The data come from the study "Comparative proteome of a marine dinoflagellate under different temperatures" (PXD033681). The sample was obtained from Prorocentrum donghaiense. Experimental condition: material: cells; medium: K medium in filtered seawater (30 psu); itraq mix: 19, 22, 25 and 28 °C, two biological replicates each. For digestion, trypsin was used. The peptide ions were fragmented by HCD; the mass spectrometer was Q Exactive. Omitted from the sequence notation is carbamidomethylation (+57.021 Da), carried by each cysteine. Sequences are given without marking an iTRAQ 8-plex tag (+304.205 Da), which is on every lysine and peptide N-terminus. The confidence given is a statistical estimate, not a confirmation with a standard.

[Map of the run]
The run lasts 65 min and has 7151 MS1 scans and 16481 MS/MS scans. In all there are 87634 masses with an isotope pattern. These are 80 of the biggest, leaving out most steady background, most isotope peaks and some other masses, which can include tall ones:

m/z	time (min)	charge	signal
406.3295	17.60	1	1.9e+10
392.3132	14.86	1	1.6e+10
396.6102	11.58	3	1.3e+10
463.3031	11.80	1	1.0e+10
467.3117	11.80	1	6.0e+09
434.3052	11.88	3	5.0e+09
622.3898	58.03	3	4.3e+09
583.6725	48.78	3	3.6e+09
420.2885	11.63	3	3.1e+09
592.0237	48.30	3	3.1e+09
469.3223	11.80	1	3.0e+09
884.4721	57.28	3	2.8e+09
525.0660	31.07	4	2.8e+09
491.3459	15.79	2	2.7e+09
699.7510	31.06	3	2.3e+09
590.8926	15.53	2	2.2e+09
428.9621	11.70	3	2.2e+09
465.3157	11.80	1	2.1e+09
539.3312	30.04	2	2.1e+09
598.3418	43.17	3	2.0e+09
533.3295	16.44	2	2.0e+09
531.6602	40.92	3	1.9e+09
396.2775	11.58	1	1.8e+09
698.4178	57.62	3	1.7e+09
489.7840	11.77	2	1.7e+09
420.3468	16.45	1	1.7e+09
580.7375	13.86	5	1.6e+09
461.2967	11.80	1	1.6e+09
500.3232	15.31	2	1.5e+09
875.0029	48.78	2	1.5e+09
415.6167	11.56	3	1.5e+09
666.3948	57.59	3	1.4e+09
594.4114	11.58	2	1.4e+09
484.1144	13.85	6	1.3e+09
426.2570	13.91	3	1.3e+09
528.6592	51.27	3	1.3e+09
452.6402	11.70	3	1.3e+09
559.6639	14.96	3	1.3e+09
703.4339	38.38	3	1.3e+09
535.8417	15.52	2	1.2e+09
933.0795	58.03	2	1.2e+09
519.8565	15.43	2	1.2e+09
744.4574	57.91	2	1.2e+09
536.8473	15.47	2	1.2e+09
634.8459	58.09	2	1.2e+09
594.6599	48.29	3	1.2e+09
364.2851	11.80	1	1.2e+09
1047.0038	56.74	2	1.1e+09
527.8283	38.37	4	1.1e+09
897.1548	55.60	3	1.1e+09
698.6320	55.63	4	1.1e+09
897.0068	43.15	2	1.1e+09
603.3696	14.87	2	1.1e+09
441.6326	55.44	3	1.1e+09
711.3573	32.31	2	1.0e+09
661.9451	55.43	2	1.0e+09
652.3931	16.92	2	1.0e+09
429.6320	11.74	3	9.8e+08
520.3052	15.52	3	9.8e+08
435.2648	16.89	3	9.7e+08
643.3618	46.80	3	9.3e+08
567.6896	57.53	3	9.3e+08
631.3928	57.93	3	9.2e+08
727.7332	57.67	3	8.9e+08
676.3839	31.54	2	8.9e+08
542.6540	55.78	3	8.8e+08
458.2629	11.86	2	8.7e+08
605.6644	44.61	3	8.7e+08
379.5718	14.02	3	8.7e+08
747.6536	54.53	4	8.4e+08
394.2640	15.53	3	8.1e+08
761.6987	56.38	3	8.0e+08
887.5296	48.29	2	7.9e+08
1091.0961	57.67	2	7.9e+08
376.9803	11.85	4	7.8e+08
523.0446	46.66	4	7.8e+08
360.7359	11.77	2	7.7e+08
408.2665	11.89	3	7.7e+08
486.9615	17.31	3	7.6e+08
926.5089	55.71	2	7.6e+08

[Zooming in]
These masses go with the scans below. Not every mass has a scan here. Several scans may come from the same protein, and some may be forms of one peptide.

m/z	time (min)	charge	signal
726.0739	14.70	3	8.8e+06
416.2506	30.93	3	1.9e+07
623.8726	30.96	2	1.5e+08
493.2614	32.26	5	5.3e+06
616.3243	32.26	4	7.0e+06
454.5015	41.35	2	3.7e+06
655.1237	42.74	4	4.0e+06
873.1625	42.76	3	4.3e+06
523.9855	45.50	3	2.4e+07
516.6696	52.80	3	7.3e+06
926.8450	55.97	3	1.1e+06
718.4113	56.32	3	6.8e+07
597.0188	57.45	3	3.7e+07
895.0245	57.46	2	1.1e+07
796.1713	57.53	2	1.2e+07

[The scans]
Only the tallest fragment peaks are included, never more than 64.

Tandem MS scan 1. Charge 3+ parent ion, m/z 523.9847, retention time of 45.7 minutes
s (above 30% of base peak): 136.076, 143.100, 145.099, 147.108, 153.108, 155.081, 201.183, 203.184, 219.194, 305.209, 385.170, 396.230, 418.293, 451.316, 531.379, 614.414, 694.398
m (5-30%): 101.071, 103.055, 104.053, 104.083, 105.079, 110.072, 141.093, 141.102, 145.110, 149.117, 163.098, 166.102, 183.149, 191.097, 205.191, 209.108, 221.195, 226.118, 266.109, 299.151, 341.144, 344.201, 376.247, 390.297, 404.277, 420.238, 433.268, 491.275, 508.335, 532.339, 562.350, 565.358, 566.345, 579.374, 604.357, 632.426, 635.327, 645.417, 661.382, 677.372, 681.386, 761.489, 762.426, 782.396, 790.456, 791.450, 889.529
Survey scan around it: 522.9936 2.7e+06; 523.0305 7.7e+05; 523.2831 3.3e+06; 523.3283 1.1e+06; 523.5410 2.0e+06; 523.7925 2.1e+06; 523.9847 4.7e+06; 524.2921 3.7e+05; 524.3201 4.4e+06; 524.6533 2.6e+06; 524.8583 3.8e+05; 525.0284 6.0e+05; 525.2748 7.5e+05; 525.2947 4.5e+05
Candidates, best first:
#1 ILTFPGADK | 0.99
Marked peaks: 451.316 [y1] | 418.293 [b1] | 614.414 [b3-H2O] | 305.209 [intact tag] | 396.230 [y5++] | 531.379 [b2] | 694.398 [y4] | 791.450 [y5] | 632.426 [b3] | 566.345 [y2] | 677.372 [y4-NH3] | 226.118 [int. PGA] | 761.489 [b4-H2O] | 390.297 [a1] | 341.144 [int. PGAD]

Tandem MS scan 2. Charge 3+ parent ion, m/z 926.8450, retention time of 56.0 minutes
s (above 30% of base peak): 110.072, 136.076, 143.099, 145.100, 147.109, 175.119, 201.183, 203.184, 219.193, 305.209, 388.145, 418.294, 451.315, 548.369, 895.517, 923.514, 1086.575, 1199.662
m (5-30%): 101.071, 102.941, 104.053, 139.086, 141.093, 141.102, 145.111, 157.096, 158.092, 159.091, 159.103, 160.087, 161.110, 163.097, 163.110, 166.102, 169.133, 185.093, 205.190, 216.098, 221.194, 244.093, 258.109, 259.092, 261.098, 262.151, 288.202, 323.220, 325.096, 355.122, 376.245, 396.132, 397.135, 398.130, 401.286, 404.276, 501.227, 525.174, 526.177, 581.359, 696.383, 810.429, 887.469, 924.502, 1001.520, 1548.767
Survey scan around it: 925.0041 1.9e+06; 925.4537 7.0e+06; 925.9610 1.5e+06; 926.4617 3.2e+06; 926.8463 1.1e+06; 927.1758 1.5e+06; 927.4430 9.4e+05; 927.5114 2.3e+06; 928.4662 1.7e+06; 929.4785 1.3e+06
Candidates, best first:
#1 LYN(deam)NLYIGSQDALIPSYPK | 0.95
Marked peaks: 136.076 [imm. Y] | 548.369 [y2] | 895.517 [y5] | 451.315 [y1] | 305.209 [intact tag] | 418.294 [b1] | 1086.575 [b6] | 1199.662 [b7] | 923.514 [b5] | 388.145 [int. GSQD] | 101.071 [imm. Q] | 696.383 [b3] | 581.359 [b2] | 810.429 [b4]

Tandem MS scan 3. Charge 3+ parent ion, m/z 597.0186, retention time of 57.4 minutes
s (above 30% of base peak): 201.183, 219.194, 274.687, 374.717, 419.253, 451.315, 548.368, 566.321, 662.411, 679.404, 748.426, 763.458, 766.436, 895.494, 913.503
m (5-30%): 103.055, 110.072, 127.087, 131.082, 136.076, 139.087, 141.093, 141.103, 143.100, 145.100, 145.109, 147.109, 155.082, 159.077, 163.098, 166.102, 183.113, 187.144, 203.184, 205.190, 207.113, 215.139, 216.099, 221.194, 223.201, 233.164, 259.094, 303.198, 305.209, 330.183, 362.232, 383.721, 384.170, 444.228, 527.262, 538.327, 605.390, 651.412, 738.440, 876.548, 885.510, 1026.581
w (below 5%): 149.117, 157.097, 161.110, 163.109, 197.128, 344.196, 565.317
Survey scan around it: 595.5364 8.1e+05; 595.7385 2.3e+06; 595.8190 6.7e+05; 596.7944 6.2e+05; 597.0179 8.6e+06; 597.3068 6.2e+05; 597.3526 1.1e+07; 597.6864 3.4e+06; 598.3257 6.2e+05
Candidates, best first:
#1 GGFLSFLTGGPK | 0.99
Marked peaks: 748.426 [b5-H2O] | 566.321 [b3] | 274.687 [y2++] | 766.436 [b5] | 451.315 [y1] | 548.368 [y2] | 679.404 [b4] | 662.411 [y4] | 763.458 [y5] | 913.503 [b6] | 419.253 [b2] | 895.494 [b6-H2O] | 605.390 [y3] | 538.327 [a3] | 885.510 [a6] | 305.209 [intact tag] | 362.232 [b1] | 127.087 [int. GP-CO] | 215.139 [int. LT] | 651.412 [a4] | 159.077 [int. TG] | 1026.581 [b7] | 738.440 [a5] | 303.198 [y3++] | 187.144 [int. LT-CO] | 216.099 [int. TGG] | 155.082 [int. GP] | 876.548 [y6] | 131.082 [int. TG-CO] | 197.128 [int. LT-H2O]

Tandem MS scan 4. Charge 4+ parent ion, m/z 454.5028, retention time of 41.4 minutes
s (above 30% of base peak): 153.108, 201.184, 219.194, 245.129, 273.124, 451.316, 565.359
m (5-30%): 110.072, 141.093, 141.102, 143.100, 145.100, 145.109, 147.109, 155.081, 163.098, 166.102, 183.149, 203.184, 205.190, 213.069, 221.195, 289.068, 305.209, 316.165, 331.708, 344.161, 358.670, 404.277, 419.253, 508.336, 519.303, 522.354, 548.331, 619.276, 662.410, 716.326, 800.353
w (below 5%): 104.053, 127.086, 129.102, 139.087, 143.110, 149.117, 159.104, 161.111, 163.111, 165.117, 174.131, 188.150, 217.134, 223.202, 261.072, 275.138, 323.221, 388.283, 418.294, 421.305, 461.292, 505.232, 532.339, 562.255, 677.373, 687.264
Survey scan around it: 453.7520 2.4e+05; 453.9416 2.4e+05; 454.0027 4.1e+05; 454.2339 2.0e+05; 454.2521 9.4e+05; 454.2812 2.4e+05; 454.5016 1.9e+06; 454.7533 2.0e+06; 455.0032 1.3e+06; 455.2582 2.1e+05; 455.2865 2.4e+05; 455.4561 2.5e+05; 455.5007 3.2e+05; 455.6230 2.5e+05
Candidates, best first: unknown

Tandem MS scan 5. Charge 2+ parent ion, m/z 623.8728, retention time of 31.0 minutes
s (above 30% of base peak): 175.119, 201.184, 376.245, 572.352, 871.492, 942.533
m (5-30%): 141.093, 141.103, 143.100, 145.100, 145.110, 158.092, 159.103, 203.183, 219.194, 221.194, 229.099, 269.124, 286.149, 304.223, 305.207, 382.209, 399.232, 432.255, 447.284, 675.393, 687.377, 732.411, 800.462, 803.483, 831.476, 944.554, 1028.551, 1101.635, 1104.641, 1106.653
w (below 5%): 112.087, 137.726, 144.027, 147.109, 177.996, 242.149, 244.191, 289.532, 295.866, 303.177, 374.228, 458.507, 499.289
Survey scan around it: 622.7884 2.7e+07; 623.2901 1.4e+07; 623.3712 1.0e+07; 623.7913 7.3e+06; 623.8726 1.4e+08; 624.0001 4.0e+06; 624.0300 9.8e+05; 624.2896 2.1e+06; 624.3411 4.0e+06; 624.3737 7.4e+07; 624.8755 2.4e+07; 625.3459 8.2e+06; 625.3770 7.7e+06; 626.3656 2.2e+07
Candidates, best first:
#1 AALDGVLQR | 0.99
Marked peaks: 572.352 [y5] | 175.119 [y1] | 376.245 [b1] | 871.492 [y8] | 447.284 [b2] | 675.393 [b4] | 732.411 [b5] | 286.149 [y2-NH3] | 687.377 [y6] | 399.232 [y3-NH3] | 831.476 [b6] | 158.092 [y1-NH3] | 944.554 [b7] | 803.483 [a6] | 800.462 [y7] | 242.149 [int. LQ] | 112.087 [imm. R-NH3] | 303.177 [y2]

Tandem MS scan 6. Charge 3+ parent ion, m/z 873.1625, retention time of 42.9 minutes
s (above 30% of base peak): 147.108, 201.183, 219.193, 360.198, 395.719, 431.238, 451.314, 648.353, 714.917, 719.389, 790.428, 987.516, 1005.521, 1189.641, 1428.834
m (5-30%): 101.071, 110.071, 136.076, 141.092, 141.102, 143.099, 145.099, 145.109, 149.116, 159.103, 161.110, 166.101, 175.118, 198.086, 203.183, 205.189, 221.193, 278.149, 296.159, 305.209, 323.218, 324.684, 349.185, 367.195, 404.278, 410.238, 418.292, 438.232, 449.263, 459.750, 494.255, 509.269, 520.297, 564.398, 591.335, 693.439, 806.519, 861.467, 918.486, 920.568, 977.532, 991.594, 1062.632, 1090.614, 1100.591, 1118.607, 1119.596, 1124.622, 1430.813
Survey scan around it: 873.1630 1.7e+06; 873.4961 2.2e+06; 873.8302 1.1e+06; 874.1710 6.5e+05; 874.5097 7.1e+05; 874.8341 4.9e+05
Candidates, best first:
#1 GSAAGAAAGSLAPPTAAAGGIELK | 0.99
Marked peaks: 714.917 [y12++] | 451.314 [y1] | 1189.641 [b12] | 719.389 [b6] | 987.516 [b10-H2O] | 790.428 [b7] | 1428.834 [y12] | 1005.521 [b10] | 648.353 [b5] | 367.195 [int. APPT] | 861.467 [b8] | 991.594 [y7] | 438.232 [int. PPTAA] | 1118.607 [b11] | 920.568 [y6] | 591.335 [b4] | 305.209 [intact tag] | 693.439 [y3] | 564.398 [y2] | 1100.591 [b11-H2O] | 918.486 [b9] | 509.269 [int. PPTAAA] | 296.159 [int. PPT] | 1062.632 [y8] | 806.519 [y4] | 278.149 [int. PPT-H2O] | 1119.596 [y23-H2O++] | 520.297 [b3] | 449.263 [b2]

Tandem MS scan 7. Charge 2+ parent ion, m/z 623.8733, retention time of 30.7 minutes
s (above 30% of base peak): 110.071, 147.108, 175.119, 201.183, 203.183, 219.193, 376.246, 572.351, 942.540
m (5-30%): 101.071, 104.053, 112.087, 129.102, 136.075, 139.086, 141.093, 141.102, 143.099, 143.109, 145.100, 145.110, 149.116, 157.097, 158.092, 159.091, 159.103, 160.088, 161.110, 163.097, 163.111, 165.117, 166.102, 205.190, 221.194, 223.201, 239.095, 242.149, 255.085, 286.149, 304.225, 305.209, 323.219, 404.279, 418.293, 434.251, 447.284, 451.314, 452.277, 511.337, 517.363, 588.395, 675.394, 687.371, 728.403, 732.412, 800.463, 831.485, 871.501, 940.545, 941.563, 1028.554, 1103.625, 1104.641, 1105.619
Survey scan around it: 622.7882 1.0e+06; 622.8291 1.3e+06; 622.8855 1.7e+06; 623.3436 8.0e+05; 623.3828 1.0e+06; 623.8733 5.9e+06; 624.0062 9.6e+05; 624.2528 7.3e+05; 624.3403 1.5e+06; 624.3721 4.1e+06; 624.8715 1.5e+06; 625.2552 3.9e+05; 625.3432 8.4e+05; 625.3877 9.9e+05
Same precursor as scan 5 and at about the same time. Recurring here: that scan's b4, b5, b6, y1, y5, y6, y7 and y8.
Candidates, best first:
#1 AALDGVLQR | 0.99
Marked peaks: 175.119 [y1] | 572.351 [y5] | 376.246 [b1] | 305.209 [intact tag] | 871.501 [y8] | 112.087 [imm. R-NH3] | 158.092 [y1-NH3] | 732.412 [b5] | 447.284 [b2] | 286.149 [y2-NH3] | 831.485 [b6] | 675.394 [b4] | 101.071 [imm. Q] | 687.371 [y6] | 800.463 [y7]

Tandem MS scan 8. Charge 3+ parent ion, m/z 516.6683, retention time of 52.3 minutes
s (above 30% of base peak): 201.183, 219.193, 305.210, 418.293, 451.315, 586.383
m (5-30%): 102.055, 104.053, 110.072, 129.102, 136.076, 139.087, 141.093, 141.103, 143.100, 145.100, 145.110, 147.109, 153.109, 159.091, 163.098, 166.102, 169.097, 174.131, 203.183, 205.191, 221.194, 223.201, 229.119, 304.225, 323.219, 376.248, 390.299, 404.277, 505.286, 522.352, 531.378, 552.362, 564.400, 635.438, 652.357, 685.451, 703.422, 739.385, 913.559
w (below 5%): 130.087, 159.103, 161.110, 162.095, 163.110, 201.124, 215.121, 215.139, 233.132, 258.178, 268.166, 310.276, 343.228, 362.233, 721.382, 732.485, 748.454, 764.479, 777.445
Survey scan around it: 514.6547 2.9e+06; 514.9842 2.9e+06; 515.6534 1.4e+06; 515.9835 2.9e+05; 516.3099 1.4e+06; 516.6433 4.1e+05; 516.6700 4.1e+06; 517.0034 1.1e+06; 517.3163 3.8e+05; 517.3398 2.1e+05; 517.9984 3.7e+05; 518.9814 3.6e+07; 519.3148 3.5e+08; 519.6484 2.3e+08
Candidates, best first:
#1 IPAVVELAK | 0.99
Marked peaks: 418.293 [b1] | 451.315 [y1] | 305.210 [intact tag] | 586.383 [b3] | 522.352 [y2] | 685.451 [b4] | 102.055 [imm. E] | 635.438 [y3] | 390.299 [a1] | 913.559 [b6] | 764.479 [y4] | 268.166 [int. PAV]

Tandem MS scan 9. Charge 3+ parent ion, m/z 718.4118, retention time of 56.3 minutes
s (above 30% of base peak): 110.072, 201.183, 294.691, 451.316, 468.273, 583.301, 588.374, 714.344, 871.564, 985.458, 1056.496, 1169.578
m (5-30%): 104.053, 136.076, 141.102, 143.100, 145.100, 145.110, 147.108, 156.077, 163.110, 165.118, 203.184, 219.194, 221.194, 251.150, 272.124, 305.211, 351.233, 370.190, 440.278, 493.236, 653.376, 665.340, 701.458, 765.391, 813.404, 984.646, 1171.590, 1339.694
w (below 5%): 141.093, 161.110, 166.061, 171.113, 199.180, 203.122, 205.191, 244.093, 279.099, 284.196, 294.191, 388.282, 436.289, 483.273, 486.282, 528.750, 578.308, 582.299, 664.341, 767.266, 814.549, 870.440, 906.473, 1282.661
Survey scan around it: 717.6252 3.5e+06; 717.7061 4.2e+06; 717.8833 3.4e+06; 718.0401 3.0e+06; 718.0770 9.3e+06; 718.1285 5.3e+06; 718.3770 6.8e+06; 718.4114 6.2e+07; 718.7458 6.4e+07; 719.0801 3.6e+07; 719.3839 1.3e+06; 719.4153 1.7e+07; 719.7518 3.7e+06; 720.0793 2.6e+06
Candidates, best first:
#1 YN(deam)MVADALVGIIHK | 0.60
#2 YN(deam)MVADAVLGIIHK | 0.40
Marked peaks (best match): 451.316 [y1] | 583.301 [b2] | 588.374 [y2] | 110.072 [imm. H] | 294.691 [y2++] | 468.273 [b1] | 714.344 [b3] | 871.564 [y5] | 701.458 [y3] | 1339.694 [b10] | 305.211 [intact tag] | 136.076 [imm. Y] | 813.404 [b4] | 440.278 [a1] | 251.150 [int. IH] | 104.053 [imm. M] | 351.233 [y3++] | 436.289 [y5++] | 284.196 [int. ALV] | 1282.661 [b9] | 814.549 [y4] | 171.113 [int. VA]

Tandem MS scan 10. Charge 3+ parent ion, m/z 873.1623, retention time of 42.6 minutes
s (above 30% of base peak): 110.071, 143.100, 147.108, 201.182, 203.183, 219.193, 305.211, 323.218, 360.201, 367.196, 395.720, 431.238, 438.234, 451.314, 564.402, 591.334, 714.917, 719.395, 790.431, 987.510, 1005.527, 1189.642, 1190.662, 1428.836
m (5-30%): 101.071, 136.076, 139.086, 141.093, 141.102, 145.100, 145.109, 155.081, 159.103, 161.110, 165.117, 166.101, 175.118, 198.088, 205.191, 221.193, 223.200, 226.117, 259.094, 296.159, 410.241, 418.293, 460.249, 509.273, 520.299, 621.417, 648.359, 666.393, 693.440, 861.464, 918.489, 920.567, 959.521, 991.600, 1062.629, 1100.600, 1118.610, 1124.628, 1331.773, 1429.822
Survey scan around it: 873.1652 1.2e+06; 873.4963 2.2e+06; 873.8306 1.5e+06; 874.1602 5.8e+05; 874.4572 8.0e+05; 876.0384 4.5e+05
Same precursor as scan 6 and at about the same time. Shared peaks include that scan's y1, y2, y3, y6, y7, y8, y12 and y12++.
Candidates, best first:
#1 GSAAGAAAGSLAPPTAAAGGIELK | 0.99
Marked peaks: 714.917 [y12++] | 451.314 [y1] | 1189.642 [b12] | 719.395 [b6] | 1428.836 [y12] | 790.431 [b7] | 987.510 [b10-H2O] | 438.234 [int. PPTAA] | 1005.527 [b10] | 591.334 [b4] | 305.211 [intact tag] | 564.402 [y2] | 367.196 [int. APPT] | 861.464 [b8] | 920.567 [y6] | 1118.610 [b11] | 648.359 [b5] | 991.600 [y7] | 918.489 [b9] | 1331.773 [y11] | 1062.629 [y8] | 296.159 [int. PPT] | 1100.600 [b11-H2O] | 693.440 [y3] | 520.299 [b3] | 509.273 [int. PPTAAA] | 666.393 [y11++]

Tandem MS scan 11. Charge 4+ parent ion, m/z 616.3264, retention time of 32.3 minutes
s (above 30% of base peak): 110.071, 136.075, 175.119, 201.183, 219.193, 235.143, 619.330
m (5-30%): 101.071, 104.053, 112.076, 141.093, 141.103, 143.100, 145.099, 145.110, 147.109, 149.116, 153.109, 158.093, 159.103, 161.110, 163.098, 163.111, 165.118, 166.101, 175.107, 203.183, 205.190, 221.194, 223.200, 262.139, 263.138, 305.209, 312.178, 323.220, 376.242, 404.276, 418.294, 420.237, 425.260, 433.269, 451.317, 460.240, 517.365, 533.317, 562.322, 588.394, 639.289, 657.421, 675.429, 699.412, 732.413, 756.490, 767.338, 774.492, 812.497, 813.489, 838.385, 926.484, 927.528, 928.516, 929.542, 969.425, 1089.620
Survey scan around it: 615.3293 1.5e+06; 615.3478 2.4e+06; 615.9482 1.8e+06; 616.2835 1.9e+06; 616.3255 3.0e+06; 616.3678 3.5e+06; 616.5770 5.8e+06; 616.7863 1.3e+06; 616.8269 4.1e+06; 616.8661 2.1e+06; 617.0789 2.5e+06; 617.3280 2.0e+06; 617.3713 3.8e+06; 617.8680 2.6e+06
Candidates, best first:
#1 AGADIISVHCEAASTIHLHR | 0.90
Marked peaks: 110.071 [imm. H] | 175.119 [y1] | 619.330 [b4] | 305.209 [intact tag] | 562.322 [y4] | 732.413 [b5] | 425.260 [y3] | 312.178 [y2] | 158.093 [y1-NH3] | 433.269 [b2]

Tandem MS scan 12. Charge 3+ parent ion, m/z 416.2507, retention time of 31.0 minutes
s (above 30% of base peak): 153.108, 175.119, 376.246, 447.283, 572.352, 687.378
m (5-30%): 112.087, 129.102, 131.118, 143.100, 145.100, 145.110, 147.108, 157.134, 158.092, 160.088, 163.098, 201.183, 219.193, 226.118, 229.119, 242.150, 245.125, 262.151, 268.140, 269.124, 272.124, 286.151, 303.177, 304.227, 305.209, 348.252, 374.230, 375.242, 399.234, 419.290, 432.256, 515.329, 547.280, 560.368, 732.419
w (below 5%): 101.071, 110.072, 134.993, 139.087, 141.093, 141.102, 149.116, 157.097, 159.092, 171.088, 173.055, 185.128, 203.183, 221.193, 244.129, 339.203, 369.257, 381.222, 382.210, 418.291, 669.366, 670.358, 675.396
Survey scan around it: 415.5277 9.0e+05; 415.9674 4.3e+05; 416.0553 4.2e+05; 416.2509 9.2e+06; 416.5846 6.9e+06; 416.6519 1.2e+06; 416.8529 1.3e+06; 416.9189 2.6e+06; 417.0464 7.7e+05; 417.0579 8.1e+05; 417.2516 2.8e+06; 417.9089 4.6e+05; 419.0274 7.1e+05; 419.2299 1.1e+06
Same neutral mass as scan 5, in a different charge state and at about the same time. Recurring here: scan 5's b1, b2, b4, b5, y1, y2, y5 and y6.
Candidates, best first:
#1 AALDGVLQR | 0.99
Marked peaks: 376.246 [b1] | 447.283 [b2] | 175.119 [y1] | 572.352 [y5] | 687.378 [y6] | 303.177 [y2] | 286.151 [y2-NH3] | 419.290 [a2] | 157.134 [int. AL-CO] | 158.092 [y1-NH3] | 305.209 [intact tag] | 129.102 [int. GV-CO] | 242.150 [int. LQ] | 348.252 [a1] | 272.124 [int. DGV] | 229.119 [int. LD] | 732.419 [b5] | 515.329 [y4] | 399.234 [y3-NH3] | 112.087 [imm. R-NH3] | 560.368 [b3] | 669.366 [y6-H2O] | 675.396 [b4] | 173.055 [int. DG] | 670.358 [y6-NH3] | 157.097 [int. GV] | 185.128 [int. AL] | 101.071 [imm. Q]

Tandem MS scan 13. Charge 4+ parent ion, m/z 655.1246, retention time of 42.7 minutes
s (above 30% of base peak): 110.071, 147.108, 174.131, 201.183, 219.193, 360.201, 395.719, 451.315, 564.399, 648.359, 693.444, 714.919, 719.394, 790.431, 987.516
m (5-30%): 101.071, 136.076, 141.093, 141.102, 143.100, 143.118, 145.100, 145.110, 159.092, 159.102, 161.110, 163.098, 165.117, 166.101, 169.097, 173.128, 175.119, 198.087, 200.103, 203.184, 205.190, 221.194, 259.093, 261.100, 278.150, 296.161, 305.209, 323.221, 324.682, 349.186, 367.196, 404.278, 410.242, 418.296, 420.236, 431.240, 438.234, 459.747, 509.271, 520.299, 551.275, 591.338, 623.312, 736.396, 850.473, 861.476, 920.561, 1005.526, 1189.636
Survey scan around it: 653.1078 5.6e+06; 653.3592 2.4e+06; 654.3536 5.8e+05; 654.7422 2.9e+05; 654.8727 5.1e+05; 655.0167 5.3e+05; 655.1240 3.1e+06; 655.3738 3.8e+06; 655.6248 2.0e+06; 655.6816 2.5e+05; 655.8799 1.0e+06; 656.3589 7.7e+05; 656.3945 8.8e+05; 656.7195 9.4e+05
Same neutral mass as scan 6, at another charge and at about the same time. The peaks in common include scan 6's b8, b10, b12, y1, y2, y3, y6 and y12++.
Candidates, best first:
#1 GSAAGAAAGSLAPPTAAAGGIELK | 0.99
Marked peaks: 451.315 [y1] | 719.394 [b6] | 648.359 [b5] | 714.919 [y12++] | 790.431 [b7] | 564.399 [y2] | 987.516 [b10-H2O] | 693.444 [y3] | 305.209 [intact tag] | 438.234 [int. PPTAA] | 520.299 [b3] | 591.338 [b4] | 296.161 [int. PPT] | 367.196 [int. APPT] | 509.271 [int. PPTAAA] | 920.561 [y6] | 1005.526 [b10] | 861.476 [b8] | 278.150 [int. PPT-H2O] | 1189.636 [b12] | 200.103 [int. AAG]

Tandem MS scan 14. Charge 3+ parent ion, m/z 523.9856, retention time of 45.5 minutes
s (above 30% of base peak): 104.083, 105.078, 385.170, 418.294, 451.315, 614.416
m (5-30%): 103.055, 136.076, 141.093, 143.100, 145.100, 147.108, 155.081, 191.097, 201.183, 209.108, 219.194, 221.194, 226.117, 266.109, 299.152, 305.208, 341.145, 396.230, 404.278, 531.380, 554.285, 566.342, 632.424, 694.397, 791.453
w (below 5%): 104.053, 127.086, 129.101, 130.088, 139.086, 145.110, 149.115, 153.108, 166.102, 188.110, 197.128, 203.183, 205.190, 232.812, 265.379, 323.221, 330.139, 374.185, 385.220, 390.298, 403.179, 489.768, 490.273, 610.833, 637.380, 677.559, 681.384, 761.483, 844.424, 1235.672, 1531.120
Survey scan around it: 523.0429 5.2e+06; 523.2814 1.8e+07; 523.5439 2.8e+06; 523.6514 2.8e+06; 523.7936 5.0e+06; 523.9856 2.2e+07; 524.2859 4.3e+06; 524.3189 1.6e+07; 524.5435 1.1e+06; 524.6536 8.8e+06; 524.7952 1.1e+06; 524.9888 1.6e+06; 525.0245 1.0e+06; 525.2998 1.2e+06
The same precursor as scan 1 and at about the same time. The peaks in common include that scan's b1, b2, b3, y1, y2, y4, y5 and y5++.
Candidates, best first:
#1 ILTFPGADK | 0.99
Marked peaks: 418.294 [b1] | 451.315 [y1] | 614.416 [b3-H2O] | 694.397 [y4] | 531.380 [b2] | 305.208 [intact tag] | 632.424 [b3] | 396.230 [y5++] | 791.453 [y5] | 566.342 [y2] | 341.145 [int. PGAD] | 226.117 [int. PGA] | 637.380 [y3] | 390.298 [a1] | 761.483 [b4-H2O]

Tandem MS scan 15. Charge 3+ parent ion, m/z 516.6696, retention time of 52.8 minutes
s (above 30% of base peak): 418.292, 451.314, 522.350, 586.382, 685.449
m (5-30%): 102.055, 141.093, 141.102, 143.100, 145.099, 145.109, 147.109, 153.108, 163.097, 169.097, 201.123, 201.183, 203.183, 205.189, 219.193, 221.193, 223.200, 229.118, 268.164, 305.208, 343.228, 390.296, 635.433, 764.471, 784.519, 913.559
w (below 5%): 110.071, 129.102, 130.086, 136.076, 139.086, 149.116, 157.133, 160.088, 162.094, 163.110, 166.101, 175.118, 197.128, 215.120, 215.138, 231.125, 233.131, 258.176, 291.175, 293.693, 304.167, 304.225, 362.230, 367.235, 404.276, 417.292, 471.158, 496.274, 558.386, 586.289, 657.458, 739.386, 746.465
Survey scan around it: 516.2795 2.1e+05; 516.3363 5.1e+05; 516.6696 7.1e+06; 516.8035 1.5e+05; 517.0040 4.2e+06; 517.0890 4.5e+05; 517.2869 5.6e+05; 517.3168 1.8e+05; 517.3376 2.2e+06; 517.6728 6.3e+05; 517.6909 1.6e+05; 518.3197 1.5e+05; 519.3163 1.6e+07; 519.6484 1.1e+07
Same precursor as scan 8. The peaks in common include that scan's b1, b3, b4, b6, y1, y2, y3 and y4.
Candidates, best first:
#1 IPAVVELAK | 0.99
Marked peaks: 418.292 [b1] | 685.449 [b4] | 586.382 [b3] | 451.314 [y1] | 522.350 [y2] | 305.208 [intact tag] | 229.118 [int. VE] | 635.433 [y3] | 102.055 [imm. E] | 169.097 [int. PA] | 913.559 [b6] | 268.164 [int. PAV] | 764.471 [y4] | 141.102 [int. PA-CO] | 784.519 [b5] | 201.123 [int. VE-CO] | 390.296 [a1] | 496.274 [int. PAVVE] | 657.458 [a4] | 558.386 [a3] | 746.465 [y4-H2O]

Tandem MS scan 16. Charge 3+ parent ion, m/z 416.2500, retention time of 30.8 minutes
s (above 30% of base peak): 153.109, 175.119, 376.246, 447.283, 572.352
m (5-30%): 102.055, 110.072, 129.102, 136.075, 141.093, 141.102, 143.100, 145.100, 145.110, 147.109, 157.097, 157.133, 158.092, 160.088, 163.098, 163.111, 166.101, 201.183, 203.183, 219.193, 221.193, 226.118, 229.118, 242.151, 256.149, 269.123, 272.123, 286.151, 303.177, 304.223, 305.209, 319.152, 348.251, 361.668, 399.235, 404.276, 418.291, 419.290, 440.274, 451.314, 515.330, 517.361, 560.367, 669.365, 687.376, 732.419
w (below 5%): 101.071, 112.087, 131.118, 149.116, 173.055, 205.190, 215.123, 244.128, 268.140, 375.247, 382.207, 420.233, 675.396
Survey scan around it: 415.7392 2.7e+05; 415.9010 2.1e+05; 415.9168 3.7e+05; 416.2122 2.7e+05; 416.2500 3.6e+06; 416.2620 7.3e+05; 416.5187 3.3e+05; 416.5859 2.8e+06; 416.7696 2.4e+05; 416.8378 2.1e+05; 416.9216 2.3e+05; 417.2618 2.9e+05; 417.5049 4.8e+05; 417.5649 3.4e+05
Same precursor as scan 12 and at about the same time. Recurring here: that scan's b3, b4, b5, y1, y2, y4, y5 and y6.
Candidates, best first:
#1 AALDGVLQR | 0.99
Marked peaks: 376.246 [b1] | 447.283 [b2] | 175.119 [y1] | 572.352 [y5] | 687.376 [y6] | 303.177 [y2] | 286.151 [y2-NH3] | 129.102 [int. GV-CO] | 419.290 [a2] | 732.419 [b5] | 348.251 [a1] | 399.235 [y3-NH3] | 158.092 [y1-NH3] | 242.151 [int. LQ] | 272.123 [int. DGV] | 515.330 [y4] | 669.365 [y6-H2O] | 229.118 [int. LD] | 157.097 [int. GV] | 560.367 [b3] | 112.087 [imm. R-NH3] | 101.071 [imm. Q] | 675.396 [b4] | 173.055 [int. DG]

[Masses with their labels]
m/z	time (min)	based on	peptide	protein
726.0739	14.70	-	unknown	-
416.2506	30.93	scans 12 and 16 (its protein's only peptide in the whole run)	AALDGVLQR	Uncharacterized protein (A0ABN9V590) (rests on one peptide)
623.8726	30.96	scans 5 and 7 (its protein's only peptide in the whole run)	AALDGVLQR	Uncharacterized protein (A0ABN9V590) (rests on one peptide)
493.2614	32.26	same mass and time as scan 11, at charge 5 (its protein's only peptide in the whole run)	AGADIISVHCEAASTIHLHR	ribulose-phosphate 3-epimerase (A0ABN9PRF4) (rests on one peptide)
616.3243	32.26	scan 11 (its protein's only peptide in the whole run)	AGADIISVHCEAASTIHLHR	ribulose-phosphate 3-epimerase (A0ABN9PRF4) (rests on one peptide)
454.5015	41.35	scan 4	unknown	-
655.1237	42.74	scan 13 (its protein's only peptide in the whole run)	GSAAGAAAGSLAPPTAAAGGIELK	Cullin family profile domain-containing protein (A0ABN9YIT7) (rests on one peptide)
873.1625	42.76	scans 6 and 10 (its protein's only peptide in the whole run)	GSAAGAAAGSLAPPTAAAGGIELK	Cullin family profile domain-containing protein (A0ABN9YIT7) (rests on one peptide)
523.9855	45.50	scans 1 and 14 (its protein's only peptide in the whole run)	ILTFPGADK	Uncharacterized protein (A0ABN9SES7) (rests on one peptide)
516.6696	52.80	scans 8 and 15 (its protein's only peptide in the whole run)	IPAVVELAK	Heat shock protein 70 (A0ABN9WZN9) (rests on one peptide)
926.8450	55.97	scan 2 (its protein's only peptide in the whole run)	LYN(deam)NLYIGSQDALIPSYPK	Splicing factor 3B subunit 1 (A0ABN9YGS2) (rests on one peptide)
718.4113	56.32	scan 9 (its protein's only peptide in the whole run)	YN(deam)MVADALVGIIHK (uncertain)	phosphoglycerate mutase (2,3-diphosphoglycerate-dependent) (A0ABN9XF13), if the peptide is right (rests on one peptide)
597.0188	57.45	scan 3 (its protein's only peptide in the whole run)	GGFLSFLTGGPK	Alpha-soluble NSF attachment protein (A0ABN9S4Z8) (rests on one peptide)
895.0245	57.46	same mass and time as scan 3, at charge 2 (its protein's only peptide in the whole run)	GGFLSFLTGGPK	Alpha-soluble NSF attachment protein (A0ABN9S4Z8) (rests on one peptide)
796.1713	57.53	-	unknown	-